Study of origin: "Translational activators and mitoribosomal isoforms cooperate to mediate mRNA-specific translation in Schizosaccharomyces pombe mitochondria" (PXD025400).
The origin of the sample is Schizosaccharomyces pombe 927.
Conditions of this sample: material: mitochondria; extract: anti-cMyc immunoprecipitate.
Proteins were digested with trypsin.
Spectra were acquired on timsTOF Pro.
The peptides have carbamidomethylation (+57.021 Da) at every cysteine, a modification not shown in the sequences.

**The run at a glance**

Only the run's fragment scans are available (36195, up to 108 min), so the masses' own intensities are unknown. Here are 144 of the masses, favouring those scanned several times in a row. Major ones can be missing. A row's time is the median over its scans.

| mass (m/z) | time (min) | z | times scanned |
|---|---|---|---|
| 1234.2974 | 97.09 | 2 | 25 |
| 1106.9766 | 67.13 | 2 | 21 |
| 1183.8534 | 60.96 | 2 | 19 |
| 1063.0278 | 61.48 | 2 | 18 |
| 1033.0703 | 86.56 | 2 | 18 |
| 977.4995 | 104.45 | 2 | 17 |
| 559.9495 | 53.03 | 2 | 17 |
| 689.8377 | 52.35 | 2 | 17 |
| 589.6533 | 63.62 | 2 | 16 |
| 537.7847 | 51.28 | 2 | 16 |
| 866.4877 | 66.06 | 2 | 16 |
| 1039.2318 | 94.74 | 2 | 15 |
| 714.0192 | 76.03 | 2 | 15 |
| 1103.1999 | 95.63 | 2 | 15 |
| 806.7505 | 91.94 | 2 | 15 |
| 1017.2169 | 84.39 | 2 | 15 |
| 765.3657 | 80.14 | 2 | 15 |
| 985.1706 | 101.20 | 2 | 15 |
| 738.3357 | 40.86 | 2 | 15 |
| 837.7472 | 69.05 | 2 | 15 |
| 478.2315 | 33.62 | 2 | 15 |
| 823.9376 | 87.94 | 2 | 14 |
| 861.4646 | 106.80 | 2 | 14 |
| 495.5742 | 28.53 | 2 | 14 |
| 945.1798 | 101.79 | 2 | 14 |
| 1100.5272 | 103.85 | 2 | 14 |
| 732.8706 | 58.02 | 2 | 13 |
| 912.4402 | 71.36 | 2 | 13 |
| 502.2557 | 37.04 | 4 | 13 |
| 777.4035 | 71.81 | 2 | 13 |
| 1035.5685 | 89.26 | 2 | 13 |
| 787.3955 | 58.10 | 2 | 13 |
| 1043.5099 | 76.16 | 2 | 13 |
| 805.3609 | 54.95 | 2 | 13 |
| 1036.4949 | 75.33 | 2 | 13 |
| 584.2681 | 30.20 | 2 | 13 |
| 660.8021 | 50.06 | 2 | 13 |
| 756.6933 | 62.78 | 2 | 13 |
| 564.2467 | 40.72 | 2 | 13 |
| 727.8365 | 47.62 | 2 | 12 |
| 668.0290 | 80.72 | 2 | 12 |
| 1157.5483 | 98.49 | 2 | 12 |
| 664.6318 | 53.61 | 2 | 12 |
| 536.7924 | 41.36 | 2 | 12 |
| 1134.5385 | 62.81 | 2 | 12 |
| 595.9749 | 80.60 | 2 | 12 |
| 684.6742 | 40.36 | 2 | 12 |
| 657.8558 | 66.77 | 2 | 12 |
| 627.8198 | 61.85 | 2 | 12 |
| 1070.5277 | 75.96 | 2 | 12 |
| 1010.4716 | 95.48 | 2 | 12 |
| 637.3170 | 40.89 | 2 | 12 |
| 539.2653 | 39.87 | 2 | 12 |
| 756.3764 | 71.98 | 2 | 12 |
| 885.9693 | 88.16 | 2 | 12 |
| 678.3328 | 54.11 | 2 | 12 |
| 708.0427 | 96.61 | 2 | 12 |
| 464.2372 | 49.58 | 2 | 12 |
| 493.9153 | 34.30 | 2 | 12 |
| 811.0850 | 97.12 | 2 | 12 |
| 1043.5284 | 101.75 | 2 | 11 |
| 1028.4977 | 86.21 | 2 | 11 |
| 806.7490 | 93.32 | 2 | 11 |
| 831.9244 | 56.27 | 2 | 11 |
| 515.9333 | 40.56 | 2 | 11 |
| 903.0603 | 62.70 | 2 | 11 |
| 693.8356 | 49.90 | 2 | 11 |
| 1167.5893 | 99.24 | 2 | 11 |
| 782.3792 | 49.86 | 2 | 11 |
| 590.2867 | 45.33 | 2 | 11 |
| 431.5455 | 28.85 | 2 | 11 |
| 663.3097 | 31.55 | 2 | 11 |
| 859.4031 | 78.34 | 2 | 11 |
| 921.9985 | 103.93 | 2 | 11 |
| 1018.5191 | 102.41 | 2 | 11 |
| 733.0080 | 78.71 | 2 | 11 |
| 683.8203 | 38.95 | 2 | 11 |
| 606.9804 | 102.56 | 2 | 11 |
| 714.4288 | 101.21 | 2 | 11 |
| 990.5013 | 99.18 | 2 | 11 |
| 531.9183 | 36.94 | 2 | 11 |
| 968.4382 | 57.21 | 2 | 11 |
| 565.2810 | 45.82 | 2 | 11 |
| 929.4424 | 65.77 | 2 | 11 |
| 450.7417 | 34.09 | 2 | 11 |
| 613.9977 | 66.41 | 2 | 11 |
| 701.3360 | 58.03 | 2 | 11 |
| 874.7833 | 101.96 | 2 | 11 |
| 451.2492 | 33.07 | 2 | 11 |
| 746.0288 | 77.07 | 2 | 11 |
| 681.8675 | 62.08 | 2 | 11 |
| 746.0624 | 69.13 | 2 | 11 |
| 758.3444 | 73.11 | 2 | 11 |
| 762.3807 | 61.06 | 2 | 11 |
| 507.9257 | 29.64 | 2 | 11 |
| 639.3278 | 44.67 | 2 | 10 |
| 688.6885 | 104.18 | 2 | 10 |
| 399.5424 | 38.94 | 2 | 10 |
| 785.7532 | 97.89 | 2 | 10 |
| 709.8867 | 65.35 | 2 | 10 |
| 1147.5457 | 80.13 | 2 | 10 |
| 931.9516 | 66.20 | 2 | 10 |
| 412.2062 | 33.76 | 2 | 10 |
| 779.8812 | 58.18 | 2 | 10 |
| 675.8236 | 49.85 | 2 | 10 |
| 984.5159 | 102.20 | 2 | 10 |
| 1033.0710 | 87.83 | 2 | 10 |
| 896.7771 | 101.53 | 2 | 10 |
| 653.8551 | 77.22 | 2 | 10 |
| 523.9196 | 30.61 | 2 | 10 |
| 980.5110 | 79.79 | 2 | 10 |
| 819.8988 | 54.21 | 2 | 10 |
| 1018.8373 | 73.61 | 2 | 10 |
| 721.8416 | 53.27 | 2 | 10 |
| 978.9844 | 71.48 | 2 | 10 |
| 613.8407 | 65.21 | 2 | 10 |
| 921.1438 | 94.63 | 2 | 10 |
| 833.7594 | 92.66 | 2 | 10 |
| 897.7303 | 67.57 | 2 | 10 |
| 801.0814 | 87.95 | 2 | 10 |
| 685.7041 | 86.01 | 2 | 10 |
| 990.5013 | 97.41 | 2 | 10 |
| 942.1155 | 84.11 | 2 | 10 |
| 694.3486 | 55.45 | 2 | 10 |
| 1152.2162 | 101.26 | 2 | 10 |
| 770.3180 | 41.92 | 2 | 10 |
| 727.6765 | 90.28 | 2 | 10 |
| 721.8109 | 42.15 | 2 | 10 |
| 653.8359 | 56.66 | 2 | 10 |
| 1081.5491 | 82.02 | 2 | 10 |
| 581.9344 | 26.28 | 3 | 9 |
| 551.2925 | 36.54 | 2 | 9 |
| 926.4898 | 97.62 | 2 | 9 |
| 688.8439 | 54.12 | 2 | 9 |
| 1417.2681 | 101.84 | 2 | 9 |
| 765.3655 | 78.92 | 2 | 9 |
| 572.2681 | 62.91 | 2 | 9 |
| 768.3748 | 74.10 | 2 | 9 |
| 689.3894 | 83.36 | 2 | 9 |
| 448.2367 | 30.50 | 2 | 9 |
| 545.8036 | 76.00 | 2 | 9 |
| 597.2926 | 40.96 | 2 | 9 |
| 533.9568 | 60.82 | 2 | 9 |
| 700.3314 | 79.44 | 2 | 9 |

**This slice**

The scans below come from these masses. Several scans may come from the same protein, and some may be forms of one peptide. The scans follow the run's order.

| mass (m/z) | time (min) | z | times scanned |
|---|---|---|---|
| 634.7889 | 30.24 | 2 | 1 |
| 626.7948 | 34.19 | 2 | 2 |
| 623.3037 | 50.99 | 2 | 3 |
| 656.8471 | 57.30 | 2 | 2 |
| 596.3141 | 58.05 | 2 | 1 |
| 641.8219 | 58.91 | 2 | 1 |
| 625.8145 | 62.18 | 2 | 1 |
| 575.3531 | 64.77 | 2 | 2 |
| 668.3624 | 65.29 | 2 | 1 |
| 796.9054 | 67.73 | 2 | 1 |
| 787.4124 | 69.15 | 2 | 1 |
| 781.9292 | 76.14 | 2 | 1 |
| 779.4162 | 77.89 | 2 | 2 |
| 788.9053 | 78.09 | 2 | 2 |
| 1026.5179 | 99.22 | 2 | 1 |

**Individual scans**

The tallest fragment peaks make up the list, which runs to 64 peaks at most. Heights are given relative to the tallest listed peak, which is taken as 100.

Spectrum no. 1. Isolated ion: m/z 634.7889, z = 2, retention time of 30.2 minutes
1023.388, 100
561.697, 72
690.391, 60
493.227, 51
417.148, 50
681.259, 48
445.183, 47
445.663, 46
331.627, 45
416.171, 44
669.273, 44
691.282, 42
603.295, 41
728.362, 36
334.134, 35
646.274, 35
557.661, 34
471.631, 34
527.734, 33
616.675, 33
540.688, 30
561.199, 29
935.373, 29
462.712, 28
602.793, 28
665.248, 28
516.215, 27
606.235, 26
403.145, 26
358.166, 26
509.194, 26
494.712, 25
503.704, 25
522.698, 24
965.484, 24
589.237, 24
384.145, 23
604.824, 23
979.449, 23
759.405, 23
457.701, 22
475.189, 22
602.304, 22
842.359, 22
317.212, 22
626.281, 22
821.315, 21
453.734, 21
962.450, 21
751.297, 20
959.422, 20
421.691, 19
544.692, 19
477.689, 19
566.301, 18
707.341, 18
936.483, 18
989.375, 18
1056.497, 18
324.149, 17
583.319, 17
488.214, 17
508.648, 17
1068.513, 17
Shortlist:
#1 HMM(ox)YTASNAVK: moderate, 70%
#2 HM(ox)MYTASNAVK: very weak, 15%
#3 something else: very weak, 15%
From: Vacuolar membrane protease (SPCC1919.12c, O94479)
Assigned peaks under the best match: 1023.39 b9, 690.39 y7, 331.63 b5-H2O++, 603.30 precursor-CH4SO++ M+1, 561.20 b4-H2O, 602.79 precursor-CH4SO++, 317.21 y3, 626.28 precursor-NH3++, 751.30 b6, 936.48 y9-CH4SO

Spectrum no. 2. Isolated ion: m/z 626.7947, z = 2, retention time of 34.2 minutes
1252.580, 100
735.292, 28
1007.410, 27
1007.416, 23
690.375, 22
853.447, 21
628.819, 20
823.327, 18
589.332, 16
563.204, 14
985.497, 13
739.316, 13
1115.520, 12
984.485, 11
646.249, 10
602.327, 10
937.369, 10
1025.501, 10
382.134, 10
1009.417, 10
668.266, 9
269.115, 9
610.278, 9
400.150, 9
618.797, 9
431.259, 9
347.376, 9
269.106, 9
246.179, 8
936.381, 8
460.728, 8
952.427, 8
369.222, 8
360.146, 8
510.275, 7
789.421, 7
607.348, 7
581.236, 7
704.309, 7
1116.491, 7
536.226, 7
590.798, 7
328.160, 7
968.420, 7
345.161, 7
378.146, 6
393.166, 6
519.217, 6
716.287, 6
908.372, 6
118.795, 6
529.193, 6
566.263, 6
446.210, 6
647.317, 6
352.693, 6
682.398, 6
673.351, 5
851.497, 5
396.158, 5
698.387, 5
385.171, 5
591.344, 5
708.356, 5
Shortlist:
#1 HMMYTASNAVK: very strong, 99%
From: Vacuolar membrane protease (SPCC1919.12c, O94479)
Assigned peaks: 1252.58 precursor, 735.29 b6, 1007.41 b9, 690.38 y7, 853.45 y8, 589.33 y6, 563.20 b4, 1115.52 y10, 984.49 y9, 646.25 b5-H2O, 382.13 b3-H2O, 400.15 b3, 431.26 y4, 269.11 b2, 246.18 y2, 936.38 b8, 378.15 internal-MYT-H2O, 908.37 a8, 673.35 y7-NH3, 396.16 internal-MYT

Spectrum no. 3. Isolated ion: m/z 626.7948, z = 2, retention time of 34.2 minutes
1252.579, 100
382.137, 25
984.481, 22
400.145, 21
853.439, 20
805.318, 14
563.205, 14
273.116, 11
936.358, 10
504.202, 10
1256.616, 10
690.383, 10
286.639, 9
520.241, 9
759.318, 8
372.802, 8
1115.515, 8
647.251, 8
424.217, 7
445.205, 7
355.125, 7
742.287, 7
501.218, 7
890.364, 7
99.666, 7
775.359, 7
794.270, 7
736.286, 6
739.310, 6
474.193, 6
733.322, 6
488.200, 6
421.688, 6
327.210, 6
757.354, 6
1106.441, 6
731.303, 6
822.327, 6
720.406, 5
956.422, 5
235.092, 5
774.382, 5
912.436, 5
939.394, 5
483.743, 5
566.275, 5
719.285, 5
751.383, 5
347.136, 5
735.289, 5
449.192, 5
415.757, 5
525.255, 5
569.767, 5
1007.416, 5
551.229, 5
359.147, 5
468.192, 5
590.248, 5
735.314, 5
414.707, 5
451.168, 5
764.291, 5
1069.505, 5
The same precursor as scan 2 and at about the same time. Recurring here: scan 2's b3, b4, b6, b9, y7, y8, y9 and y10.
Shortlist:
#1 HMMYTASNAVK: very strong, 99%
From: Vacuolar membrane protease (SPCC1919.12c, O94479)
Assigned peaks: 1252.58 precursor, 382.14 b3-H2O, 984.48 y9, 400.15 b3, 853.44 y8, 563.21 b4, 273.12 internal-ASN, 936.36 b8, 504.20 b9++, 690.38 y7, 1115.52 y10, 822.33 b7, 483.74 y9-H2O++, 735.29 b6, 1007.42 b9, 359.15 b6-H2O++

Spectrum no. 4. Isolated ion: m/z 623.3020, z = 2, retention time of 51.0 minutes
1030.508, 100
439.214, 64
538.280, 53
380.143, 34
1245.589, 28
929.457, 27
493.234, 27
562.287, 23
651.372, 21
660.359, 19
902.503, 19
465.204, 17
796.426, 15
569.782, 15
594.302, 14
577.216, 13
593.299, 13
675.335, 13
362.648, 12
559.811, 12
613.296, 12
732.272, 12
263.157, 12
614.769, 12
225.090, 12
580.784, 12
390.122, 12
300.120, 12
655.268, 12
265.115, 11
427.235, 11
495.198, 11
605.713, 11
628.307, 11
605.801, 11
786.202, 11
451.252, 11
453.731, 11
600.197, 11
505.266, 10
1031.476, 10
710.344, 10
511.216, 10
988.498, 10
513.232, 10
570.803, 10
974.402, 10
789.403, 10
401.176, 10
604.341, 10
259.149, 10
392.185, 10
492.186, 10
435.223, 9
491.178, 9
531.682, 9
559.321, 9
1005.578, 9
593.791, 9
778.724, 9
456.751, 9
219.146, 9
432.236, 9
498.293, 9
Shortlist:
#1 SQTDYIVYEK: very strong, 99%
From: Vacuolar membrane protease (SPCC1919.12c, O94479)
Assigned peaks: 1030.51 y8, 439.21 y3, 538.28 y4, 380.14 internal-TDY, 1245.59 precursor, 929.46 y7, 651.37 y5, 796.43 y6-H2O, 577.22 b5-H2O, 300.12 b3-NH3, 505.27 internal-IVYE

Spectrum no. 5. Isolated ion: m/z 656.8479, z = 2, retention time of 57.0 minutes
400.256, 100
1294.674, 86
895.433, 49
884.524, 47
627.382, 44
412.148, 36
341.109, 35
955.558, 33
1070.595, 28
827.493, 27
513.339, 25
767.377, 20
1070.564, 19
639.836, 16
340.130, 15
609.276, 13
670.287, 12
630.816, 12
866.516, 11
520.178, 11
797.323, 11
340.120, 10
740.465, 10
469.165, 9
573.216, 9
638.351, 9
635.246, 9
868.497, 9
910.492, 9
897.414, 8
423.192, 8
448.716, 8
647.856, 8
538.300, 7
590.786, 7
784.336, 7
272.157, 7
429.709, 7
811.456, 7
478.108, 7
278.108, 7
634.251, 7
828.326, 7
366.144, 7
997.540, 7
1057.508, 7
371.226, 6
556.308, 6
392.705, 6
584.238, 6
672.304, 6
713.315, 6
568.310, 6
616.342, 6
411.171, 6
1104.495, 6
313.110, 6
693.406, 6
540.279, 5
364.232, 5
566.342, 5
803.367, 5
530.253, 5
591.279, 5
Shortlist:
#1 QNDAGSINLPVGK: very strong, 99%
From: Large ribosomal subunit protein uL1m (mrpl1, Q9P6M9)
Assigned peaks: 400.26 y4, 895.43 b9-H2O, 884.52 y9, 627.38 y6, 412.15 b4-NH3, 341.11 b3-NH3, 955.56 y10, 1070.60 y11, 827.49 y8, 513.34 y5, 866.52 y9-H2O, 740.47 y7, 469.17 b5-NH3

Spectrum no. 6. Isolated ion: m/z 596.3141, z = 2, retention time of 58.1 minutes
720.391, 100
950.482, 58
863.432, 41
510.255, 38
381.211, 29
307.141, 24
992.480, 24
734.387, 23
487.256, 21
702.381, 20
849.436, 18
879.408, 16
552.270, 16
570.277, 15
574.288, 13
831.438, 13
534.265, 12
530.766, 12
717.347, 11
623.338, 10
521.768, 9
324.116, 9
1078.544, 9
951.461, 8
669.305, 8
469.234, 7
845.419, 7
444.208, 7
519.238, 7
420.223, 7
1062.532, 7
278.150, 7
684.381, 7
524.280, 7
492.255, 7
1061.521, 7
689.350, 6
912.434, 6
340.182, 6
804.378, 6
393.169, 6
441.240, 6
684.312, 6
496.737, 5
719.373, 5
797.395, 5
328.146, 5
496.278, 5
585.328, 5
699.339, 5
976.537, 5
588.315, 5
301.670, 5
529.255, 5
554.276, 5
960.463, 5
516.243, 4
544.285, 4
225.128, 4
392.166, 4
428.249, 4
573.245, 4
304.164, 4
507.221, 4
Shortlist:
#1 IQTEPLEFSK: very strong, 99%
From: Large ribosomal subunit protein uL1m (mrpl1, Q9P6M9)
Assigned peaks: 720.39 y6, 950.48 y8, 510.26 y4, 381.21 y3, 487.26 internal-PLEF, 702.38 y6-H2O, 849.44 y7, 552.27 b5-NH3, 574.29 internal-PLEFS, 530.77 y9-H2O++, 623.34 y5, 1078.54 y9, 1062.53 y9-NH3 M+1, 1061.52 y9-NH3

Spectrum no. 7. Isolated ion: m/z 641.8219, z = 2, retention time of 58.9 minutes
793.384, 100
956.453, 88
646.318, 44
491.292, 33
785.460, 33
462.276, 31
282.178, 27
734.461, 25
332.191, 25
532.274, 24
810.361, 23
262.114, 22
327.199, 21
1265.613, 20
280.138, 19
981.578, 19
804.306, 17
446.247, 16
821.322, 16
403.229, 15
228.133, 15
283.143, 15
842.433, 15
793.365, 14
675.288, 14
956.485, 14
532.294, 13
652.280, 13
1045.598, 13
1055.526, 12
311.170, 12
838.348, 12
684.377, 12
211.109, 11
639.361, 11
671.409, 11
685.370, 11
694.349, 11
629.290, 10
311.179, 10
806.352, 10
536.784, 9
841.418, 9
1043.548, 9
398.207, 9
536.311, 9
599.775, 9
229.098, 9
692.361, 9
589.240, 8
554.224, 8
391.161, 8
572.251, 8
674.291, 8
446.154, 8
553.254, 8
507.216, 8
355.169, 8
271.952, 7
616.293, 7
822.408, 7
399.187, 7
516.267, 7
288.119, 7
Shortlist:
#1 LNVYFNEAAGGK: very strong, 99%
From: Tubulin beta chain (nda3, P05219)
Assigned peaks: 793.38 y8, 956.45 y9, 646.32 y7, 332.19 y4, 532.27 y6, 327.20 b3, 403.23 y5, 228.13 b2, 1055.53 y10, 211.11 b2-NH3, 629.29 y7-NH3, 554.22 internal-YFNE, 391.16 internal-FNE

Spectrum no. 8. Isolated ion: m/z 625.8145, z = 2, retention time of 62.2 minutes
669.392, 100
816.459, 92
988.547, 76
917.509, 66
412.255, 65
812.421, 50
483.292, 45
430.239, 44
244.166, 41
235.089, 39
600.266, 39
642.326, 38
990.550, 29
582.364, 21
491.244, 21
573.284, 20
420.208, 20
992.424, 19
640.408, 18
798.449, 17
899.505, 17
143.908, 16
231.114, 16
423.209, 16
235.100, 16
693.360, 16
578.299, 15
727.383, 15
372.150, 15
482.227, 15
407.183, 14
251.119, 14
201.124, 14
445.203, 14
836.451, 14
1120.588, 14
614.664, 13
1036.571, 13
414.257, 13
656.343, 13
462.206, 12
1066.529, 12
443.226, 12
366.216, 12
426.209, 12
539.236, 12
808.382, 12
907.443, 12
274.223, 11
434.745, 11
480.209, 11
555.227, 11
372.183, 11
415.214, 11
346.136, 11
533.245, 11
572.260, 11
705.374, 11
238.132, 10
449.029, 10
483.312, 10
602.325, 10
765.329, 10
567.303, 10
Shortlist:
#1 MMATFSVAPAPK: very strong, 99%
From: Tubulin beta chain (nda3, P05219)
Assigned peaks: 669.39 y7, 816.46 y8, 988.55 y10, 917.51 y9, 412.26 y4, 483.29 y5, 244.17 y2, 582.36 y6, 798.45 y8-H2O, 899.51 y9-H2O

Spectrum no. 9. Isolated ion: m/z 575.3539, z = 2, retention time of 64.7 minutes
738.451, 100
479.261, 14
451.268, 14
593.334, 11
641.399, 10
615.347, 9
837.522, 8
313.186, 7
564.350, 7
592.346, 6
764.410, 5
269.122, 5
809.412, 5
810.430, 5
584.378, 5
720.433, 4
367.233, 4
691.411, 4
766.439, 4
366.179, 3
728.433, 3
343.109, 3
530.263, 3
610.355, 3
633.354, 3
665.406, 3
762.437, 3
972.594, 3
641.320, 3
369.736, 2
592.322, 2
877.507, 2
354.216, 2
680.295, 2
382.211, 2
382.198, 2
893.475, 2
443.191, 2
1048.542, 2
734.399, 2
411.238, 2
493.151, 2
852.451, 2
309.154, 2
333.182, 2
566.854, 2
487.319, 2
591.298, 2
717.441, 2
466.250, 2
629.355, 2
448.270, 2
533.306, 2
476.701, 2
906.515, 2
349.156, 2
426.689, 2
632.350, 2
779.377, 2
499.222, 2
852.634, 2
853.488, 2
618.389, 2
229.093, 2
Shortlist:
#1 IAQVPGPNLLK: very strong, 99%
From: Vacuolar membrane protease (SPCC1919.12c, O94479)
Assigned peaks: 738.45 y7, 479.26 internal-PGPNL, 641.40 y6, 837.52 y8, 313.19 b3, 592.35 internal-PGPNLL, 269.12 internal-GPN, 584.38 y5, 366.18 internal-PGPN, 382.21 internal-QVPG, 487.32 y4

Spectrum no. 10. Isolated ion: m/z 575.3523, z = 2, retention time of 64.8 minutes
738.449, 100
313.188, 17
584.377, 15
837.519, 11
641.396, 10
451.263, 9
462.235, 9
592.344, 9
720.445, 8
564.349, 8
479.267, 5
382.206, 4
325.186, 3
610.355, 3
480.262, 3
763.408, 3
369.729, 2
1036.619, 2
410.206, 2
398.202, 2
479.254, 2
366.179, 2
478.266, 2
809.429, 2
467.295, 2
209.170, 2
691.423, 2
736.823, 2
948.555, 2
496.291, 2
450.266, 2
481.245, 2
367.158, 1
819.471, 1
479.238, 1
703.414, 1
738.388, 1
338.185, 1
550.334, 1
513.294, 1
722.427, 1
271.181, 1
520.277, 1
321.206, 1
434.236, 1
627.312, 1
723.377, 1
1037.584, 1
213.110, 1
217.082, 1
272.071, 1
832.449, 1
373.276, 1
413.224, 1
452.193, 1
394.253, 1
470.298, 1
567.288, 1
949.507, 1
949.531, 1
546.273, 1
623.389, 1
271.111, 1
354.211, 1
The same precursor as scan 9 and at about the same time. Recurring here: scan 9's b3, y5, y6, y7 and y8.
Shortlist:
#1 IAQVPGPNLLK: very strong, 99%
From: Vacuolar membrane protease (SPCC1919.12c, O94479)
Assigned peaks: 738.45 y7, 313.19 b3, 584.38 y5, 837.52 y8, 641.40 y6, 592.34 internal-PGPNLL, 382.21 internal-QVPG, 325.19 internal-QVP, 369.73 y7++, 1036.62 y10, 366.18 internal-PGPN, 948.56 y9-NH3, 321.21 y6++, 373.28 y3, 470.30 y4-NH3

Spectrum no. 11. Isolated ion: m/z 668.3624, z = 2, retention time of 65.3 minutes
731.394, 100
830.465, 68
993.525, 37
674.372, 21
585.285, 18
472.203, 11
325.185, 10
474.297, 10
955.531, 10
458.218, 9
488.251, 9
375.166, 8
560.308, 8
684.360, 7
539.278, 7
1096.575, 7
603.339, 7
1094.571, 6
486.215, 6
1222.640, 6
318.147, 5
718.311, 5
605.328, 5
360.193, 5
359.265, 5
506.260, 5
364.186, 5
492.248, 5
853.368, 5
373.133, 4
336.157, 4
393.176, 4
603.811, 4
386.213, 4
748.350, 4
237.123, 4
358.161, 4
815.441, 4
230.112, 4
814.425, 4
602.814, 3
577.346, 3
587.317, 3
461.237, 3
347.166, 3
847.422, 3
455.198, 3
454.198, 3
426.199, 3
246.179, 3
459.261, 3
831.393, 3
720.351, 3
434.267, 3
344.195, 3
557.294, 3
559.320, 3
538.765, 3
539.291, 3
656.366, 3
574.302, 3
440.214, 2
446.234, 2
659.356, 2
Shortlist:
#1 LGATYVGAEDLVK: very strong, 99%
From: Large ribosomal subunit protein uL1m (mrpl1, Q9P6M9)
Assigned peaks: 731.39 y7, 830.47 y8, 993.53 y9, 674.37 y6, 325.19 b4-H2O, 474.30 y4, 488.25 b5-H2O, 539.28 y10-NH3++, 603.34 y5, 1094.57 y10, 1222.64 y12, 318.15 internal-ATY-H2O, 605.33 b6, 359.27 y3, 506.26 b5, 364.19 internal-TYV, 373.13 internal-GAED, 336.16 internal-ATY, 393.18 internal-GATY, 358.16 internal-EDL, 230.11 internal-GAT, 602.81 y12-H2O++, 587.32 b6-H2O, 246.18 y2, 656.37 y6-H2O, 574.30 y11-H2O++, 659.36 precursor-H2O++

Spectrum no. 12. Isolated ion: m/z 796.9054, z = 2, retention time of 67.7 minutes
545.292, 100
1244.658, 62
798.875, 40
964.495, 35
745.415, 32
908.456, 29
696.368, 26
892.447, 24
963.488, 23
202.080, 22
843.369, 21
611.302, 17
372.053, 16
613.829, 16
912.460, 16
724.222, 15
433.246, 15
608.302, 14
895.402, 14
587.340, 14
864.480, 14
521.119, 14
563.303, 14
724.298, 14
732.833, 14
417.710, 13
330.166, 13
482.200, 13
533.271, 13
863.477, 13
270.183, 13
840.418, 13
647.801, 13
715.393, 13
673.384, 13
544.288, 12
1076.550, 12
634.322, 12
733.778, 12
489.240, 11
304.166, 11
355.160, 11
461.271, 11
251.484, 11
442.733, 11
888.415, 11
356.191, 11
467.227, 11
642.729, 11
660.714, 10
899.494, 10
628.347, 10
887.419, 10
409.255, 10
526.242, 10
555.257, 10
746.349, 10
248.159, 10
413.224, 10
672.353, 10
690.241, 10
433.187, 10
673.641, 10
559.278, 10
Shortlist:
#1 SNFPALAM(ox)TVPEATK: very strong, 99%
From: Large ribosomal subunit protein uL1m (mrpl1, Q9P6M9)
Assigned peaks: 545.29 y5, 1244.66 y12, 745.42 y7, 696.37 y13++, 892.45 y8, 963.49 y9, 202.08 b2, 613.83 y12-H2O++, 1076.55 y10, 248.16 y2

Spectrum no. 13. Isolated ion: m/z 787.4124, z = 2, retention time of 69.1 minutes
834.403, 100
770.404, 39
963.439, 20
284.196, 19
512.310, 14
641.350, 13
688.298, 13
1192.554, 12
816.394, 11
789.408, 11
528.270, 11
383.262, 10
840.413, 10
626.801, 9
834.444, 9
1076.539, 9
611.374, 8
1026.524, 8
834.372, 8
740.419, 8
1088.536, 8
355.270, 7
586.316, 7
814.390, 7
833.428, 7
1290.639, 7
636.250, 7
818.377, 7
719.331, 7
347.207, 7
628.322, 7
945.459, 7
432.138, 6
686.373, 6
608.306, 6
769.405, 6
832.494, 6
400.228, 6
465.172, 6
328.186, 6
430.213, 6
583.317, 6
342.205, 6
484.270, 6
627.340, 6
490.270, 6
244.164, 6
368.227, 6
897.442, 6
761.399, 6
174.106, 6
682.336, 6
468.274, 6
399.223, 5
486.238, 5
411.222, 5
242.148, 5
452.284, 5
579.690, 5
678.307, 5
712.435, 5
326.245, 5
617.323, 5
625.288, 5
Shortlist:
#1 AVLVDLEPGTM(ox)DAVK: strong, 90%
From: Tubulin beta chain (nda3, P05219)
Assigned peaks: 834.40 y8, 770.40 y8-CH4SO, 963.44 y9, 284.20 b3, 816.39 y8-H2O, 383.26 b4, 1076.54 y10, 611.37 b6, 740.42 b7, 355.27 a4, 1290.64 y12, 719.33 y7-H2O, 328.19 internal-LVD

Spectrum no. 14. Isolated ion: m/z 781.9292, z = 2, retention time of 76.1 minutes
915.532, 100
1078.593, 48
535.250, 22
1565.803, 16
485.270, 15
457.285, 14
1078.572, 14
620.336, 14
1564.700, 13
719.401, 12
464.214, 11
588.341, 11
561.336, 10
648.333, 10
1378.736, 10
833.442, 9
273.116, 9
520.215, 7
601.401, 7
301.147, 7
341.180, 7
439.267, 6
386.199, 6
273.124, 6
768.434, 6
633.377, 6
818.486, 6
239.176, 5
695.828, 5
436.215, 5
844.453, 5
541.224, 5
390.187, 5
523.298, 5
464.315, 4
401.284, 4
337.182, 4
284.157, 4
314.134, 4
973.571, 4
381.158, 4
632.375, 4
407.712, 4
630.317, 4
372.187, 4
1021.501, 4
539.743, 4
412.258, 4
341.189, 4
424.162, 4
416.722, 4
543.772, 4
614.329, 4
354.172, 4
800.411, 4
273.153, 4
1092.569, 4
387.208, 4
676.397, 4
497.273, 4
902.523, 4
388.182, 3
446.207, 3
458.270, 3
Shortlist:
#1 AISGGVYPVSAVLSSR: very strong, 99%
From: Ornithine aminotransferase car2 (car2, Q9P7L5)
Assigned peaks: 915.53 y9, 1078.59 y10, 485.27 b6, 719.40 y7, 561.34 y5, 648.33 b7, 1378.74 y14, 386.20 b5, 818.49 y8, 844.45 b9, 632.38 y6, 630.32 b7-H2O, 458.27 y9++

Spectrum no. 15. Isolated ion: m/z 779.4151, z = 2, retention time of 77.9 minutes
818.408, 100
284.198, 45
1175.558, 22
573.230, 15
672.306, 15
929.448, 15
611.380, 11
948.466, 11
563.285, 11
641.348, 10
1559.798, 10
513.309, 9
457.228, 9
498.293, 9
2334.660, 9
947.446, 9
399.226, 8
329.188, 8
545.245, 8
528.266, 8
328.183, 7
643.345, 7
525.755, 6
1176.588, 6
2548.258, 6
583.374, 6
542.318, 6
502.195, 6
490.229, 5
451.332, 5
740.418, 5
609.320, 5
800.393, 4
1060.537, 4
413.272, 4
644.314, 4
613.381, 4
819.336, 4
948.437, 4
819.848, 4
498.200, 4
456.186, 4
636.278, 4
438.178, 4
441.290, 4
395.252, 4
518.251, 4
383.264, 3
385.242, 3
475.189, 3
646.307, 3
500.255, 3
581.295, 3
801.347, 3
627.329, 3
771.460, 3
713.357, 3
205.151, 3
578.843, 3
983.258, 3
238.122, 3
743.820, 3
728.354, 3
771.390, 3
Relative to scan 13, the neutral mass is about 15.99 Da lighter. Recurring here: that scan's b3, b4, b6 and b7. Moved by the same mass: that scan's y8 to 818.41, y9 to 947.45, y10 to 1060.54.
Shortlist:
#1 AVLVDLEPGTMDAVK: strong, 90%
From: Tubulin beta chain (nda3, P05219)
Assigned peaks: 818.41 y8, 284.20 b3, 1175.56 y11, 573.23 internal-PGTMDA, 929.45 y9-H2O, 611.38 b6, 563.29 y5, 457.23 internal-VDLE, 498.29 b5, 947.45 y9, 502.20 internal-PGTMD, 740.42 b7, 800.39 y8-H2O, 1060.54 y10, 383.26 b4

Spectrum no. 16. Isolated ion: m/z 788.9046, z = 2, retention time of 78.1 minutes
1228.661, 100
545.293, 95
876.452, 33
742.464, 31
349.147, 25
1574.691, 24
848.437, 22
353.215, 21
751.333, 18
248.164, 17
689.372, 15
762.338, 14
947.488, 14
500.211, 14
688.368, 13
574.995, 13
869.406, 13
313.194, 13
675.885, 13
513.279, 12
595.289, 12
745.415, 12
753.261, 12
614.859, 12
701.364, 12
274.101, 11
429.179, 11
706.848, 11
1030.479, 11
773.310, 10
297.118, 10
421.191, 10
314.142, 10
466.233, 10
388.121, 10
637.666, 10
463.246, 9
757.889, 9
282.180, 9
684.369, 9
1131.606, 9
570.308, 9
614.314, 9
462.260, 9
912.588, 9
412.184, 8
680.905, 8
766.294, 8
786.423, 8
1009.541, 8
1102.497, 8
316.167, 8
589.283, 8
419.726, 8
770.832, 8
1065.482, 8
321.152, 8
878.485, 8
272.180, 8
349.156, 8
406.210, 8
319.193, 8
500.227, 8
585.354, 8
Relative to scan 12, this peptide measures about 16.00 Da lighter. Shared peaks include that scan's y2, y5 and y7. Shifted by that mass, divided by the ion's charge: scan 12's y8 to 876.45, y9 to 947.49, y12 to 1228.66, y13++ to 688.37.
Shortlist:
#1 SNFPALAMTVPEATK: very strong, 99%
From: Large ribosomal subunit protein uL1m (mrpl1, Q9P6M9)
Assigned peaks: 1228.66 y12, 545.29 y5, 876.45 y8, 349.15 b3, 248.16 y2, 947.49 y9, 500.21 b5-NH3, 688.37 y13++, 745.42 y7, 701.36 b7, 429.18 b4-NH3, 282.18 internal-PAL, 1131.61 y11, 316.17 internal-FPA, 321.15 a3, 319.19 y3

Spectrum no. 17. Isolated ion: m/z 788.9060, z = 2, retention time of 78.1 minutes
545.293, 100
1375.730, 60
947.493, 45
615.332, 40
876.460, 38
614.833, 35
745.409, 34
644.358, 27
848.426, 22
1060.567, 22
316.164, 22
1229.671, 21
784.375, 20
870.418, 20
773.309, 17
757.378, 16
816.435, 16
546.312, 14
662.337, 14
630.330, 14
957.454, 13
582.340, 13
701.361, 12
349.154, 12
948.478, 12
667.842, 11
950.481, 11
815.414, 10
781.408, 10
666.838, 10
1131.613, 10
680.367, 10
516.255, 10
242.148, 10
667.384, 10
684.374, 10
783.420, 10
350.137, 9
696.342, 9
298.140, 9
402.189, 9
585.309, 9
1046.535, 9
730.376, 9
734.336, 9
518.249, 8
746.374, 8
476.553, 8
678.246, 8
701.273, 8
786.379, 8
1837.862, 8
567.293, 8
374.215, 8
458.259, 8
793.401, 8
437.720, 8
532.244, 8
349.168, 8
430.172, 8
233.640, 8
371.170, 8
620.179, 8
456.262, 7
The same precursor as scan 16 and at about the same time. Shared peaks include scan 16's b3, b7, y5, y7, y8, y9 and y11.
Shortlist:
#1 SNFPALAMTVPEATK: very strong, 99%
From: Large ribosomal subunit protein uL1m (mrpl1, Q9P6M9)
Assigned peaks: 545.29 y5, 1375.73 y13, 947.49 y9, 615.33 y12++ M+1, 876.46 y8, 614.83 y12++, 745.41 y7, 644.36 y6, 1060.57 y10, 316.16 internal-FPA, 630.33 b6, 701.36 b7, 349.15 b3, 1131.61 y11, 298.14 internal-PEA, 585.31 internal-PALAMT

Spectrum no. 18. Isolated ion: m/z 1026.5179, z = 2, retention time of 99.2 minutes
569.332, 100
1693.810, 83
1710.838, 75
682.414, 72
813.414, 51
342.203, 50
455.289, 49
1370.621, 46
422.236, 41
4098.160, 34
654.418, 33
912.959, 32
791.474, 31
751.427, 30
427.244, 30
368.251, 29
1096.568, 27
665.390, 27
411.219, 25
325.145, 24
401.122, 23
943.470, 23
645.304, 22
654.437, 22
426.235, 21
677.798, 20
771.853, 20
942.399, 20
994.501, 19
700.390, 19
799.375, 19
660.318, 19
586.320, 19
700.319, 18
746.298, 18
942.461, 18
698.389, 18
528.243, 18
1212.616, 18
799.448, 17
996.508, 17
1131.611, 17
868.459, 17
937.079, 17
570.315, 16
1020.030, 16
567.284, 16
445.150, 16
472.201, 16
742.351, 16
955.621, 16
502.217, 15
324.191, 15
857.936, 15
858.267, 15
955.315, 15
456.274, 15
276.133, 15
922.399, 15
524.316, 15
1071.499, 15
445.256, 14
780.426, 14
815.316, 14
Shortlist:
#1 DLIININNAEEDYLFGAK: very strong, 99%
From: Vacuolar membrane protease (SPCC1919.12c, O94479)
Assigned peaks: 569.33 b5, 1693.81 y15-NH3, 1710.84 y15, 682.41 b6, 813.41 y7, 342.20 b3, 455.29 b4, 1370.62 y12, 422.24 y4, 654.42 a6, 665.39 b6-NH3, 799.38 y14++, 942.46 y8, 698.39 y6, 742.35 y13++, 324.19 b3-H2O, 276.13 internal-FGA, 1071.50 y9

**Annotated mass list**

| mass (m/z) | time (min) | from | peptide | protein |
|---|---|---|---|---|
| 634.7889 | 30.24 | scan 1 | HMM(ox)YTASNAVK (site uncertain) | SPCC1919.12c |
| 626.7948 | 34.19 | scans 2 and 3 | HMMYTASNAVK | SPCC1919.12c |
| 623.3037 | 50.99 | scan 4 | SQTDYIVYEK | SPCC1919.12c |
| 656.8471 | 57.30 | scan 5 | QNDAGSINLPVGK | mrpl1 |
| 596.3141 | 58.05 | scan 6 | IQTEPLEFSK | mrpl1 |
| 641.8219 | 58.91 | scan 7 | LNVYFNEAAGGK | nda3 |
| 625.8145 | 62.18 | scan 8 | MMATFSVAPAPK | nda3 |
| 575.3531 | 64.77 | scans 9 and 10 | IAQVPGPNLLK | SPCC1919.12c |
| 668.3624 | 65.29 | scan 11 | LGATYVGAEDLVK | mrpl1 |
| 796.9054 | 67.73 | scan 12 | SNFPALAM(ox)TVPEATK | mrpl1 |
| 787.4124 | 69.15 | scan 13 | AVLVDLEPGTM(ox)DAVK | nda3 |
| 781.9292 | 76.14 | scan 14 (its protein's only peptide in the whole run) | AISGGVYPVSAVLSSR | car2 (rests on one peptide) |
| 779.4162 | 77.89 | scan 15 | AVLVDLEPGTMDAVK | nda3 |
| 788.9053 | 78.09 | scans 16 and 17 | SNFPALAMTVPEATK | mrpl1 |
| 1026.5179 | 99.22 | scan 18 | DLIININNAEEDYLFGAK | SPCC1919.12c |

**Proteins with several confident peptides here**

- Scans 1, 2, 3, 4, 9, 10 and 18: 4 peptides of Vacuolar membrane protease (SPCC1919.12c, O94479). These scans cover residues 42-52, 182-199, 263-272 and 308-318 of its 843 residues.
- Scans 5, 6, 11, 12, 16 and 17: 4 peptides of Large ribosomal subunit protein uL1m (mrpl1, Q9P6M9). These scans cover residues 40-54, 115-127, 129-138 and 189-201 of its 253 residues.
- Scans 7, 8, 13 and 15: 3 peptides of Tubulin beta chain (nda3, P05219). These scans cover residues 47-58, 63-77 and 163-174 of its 448 residues.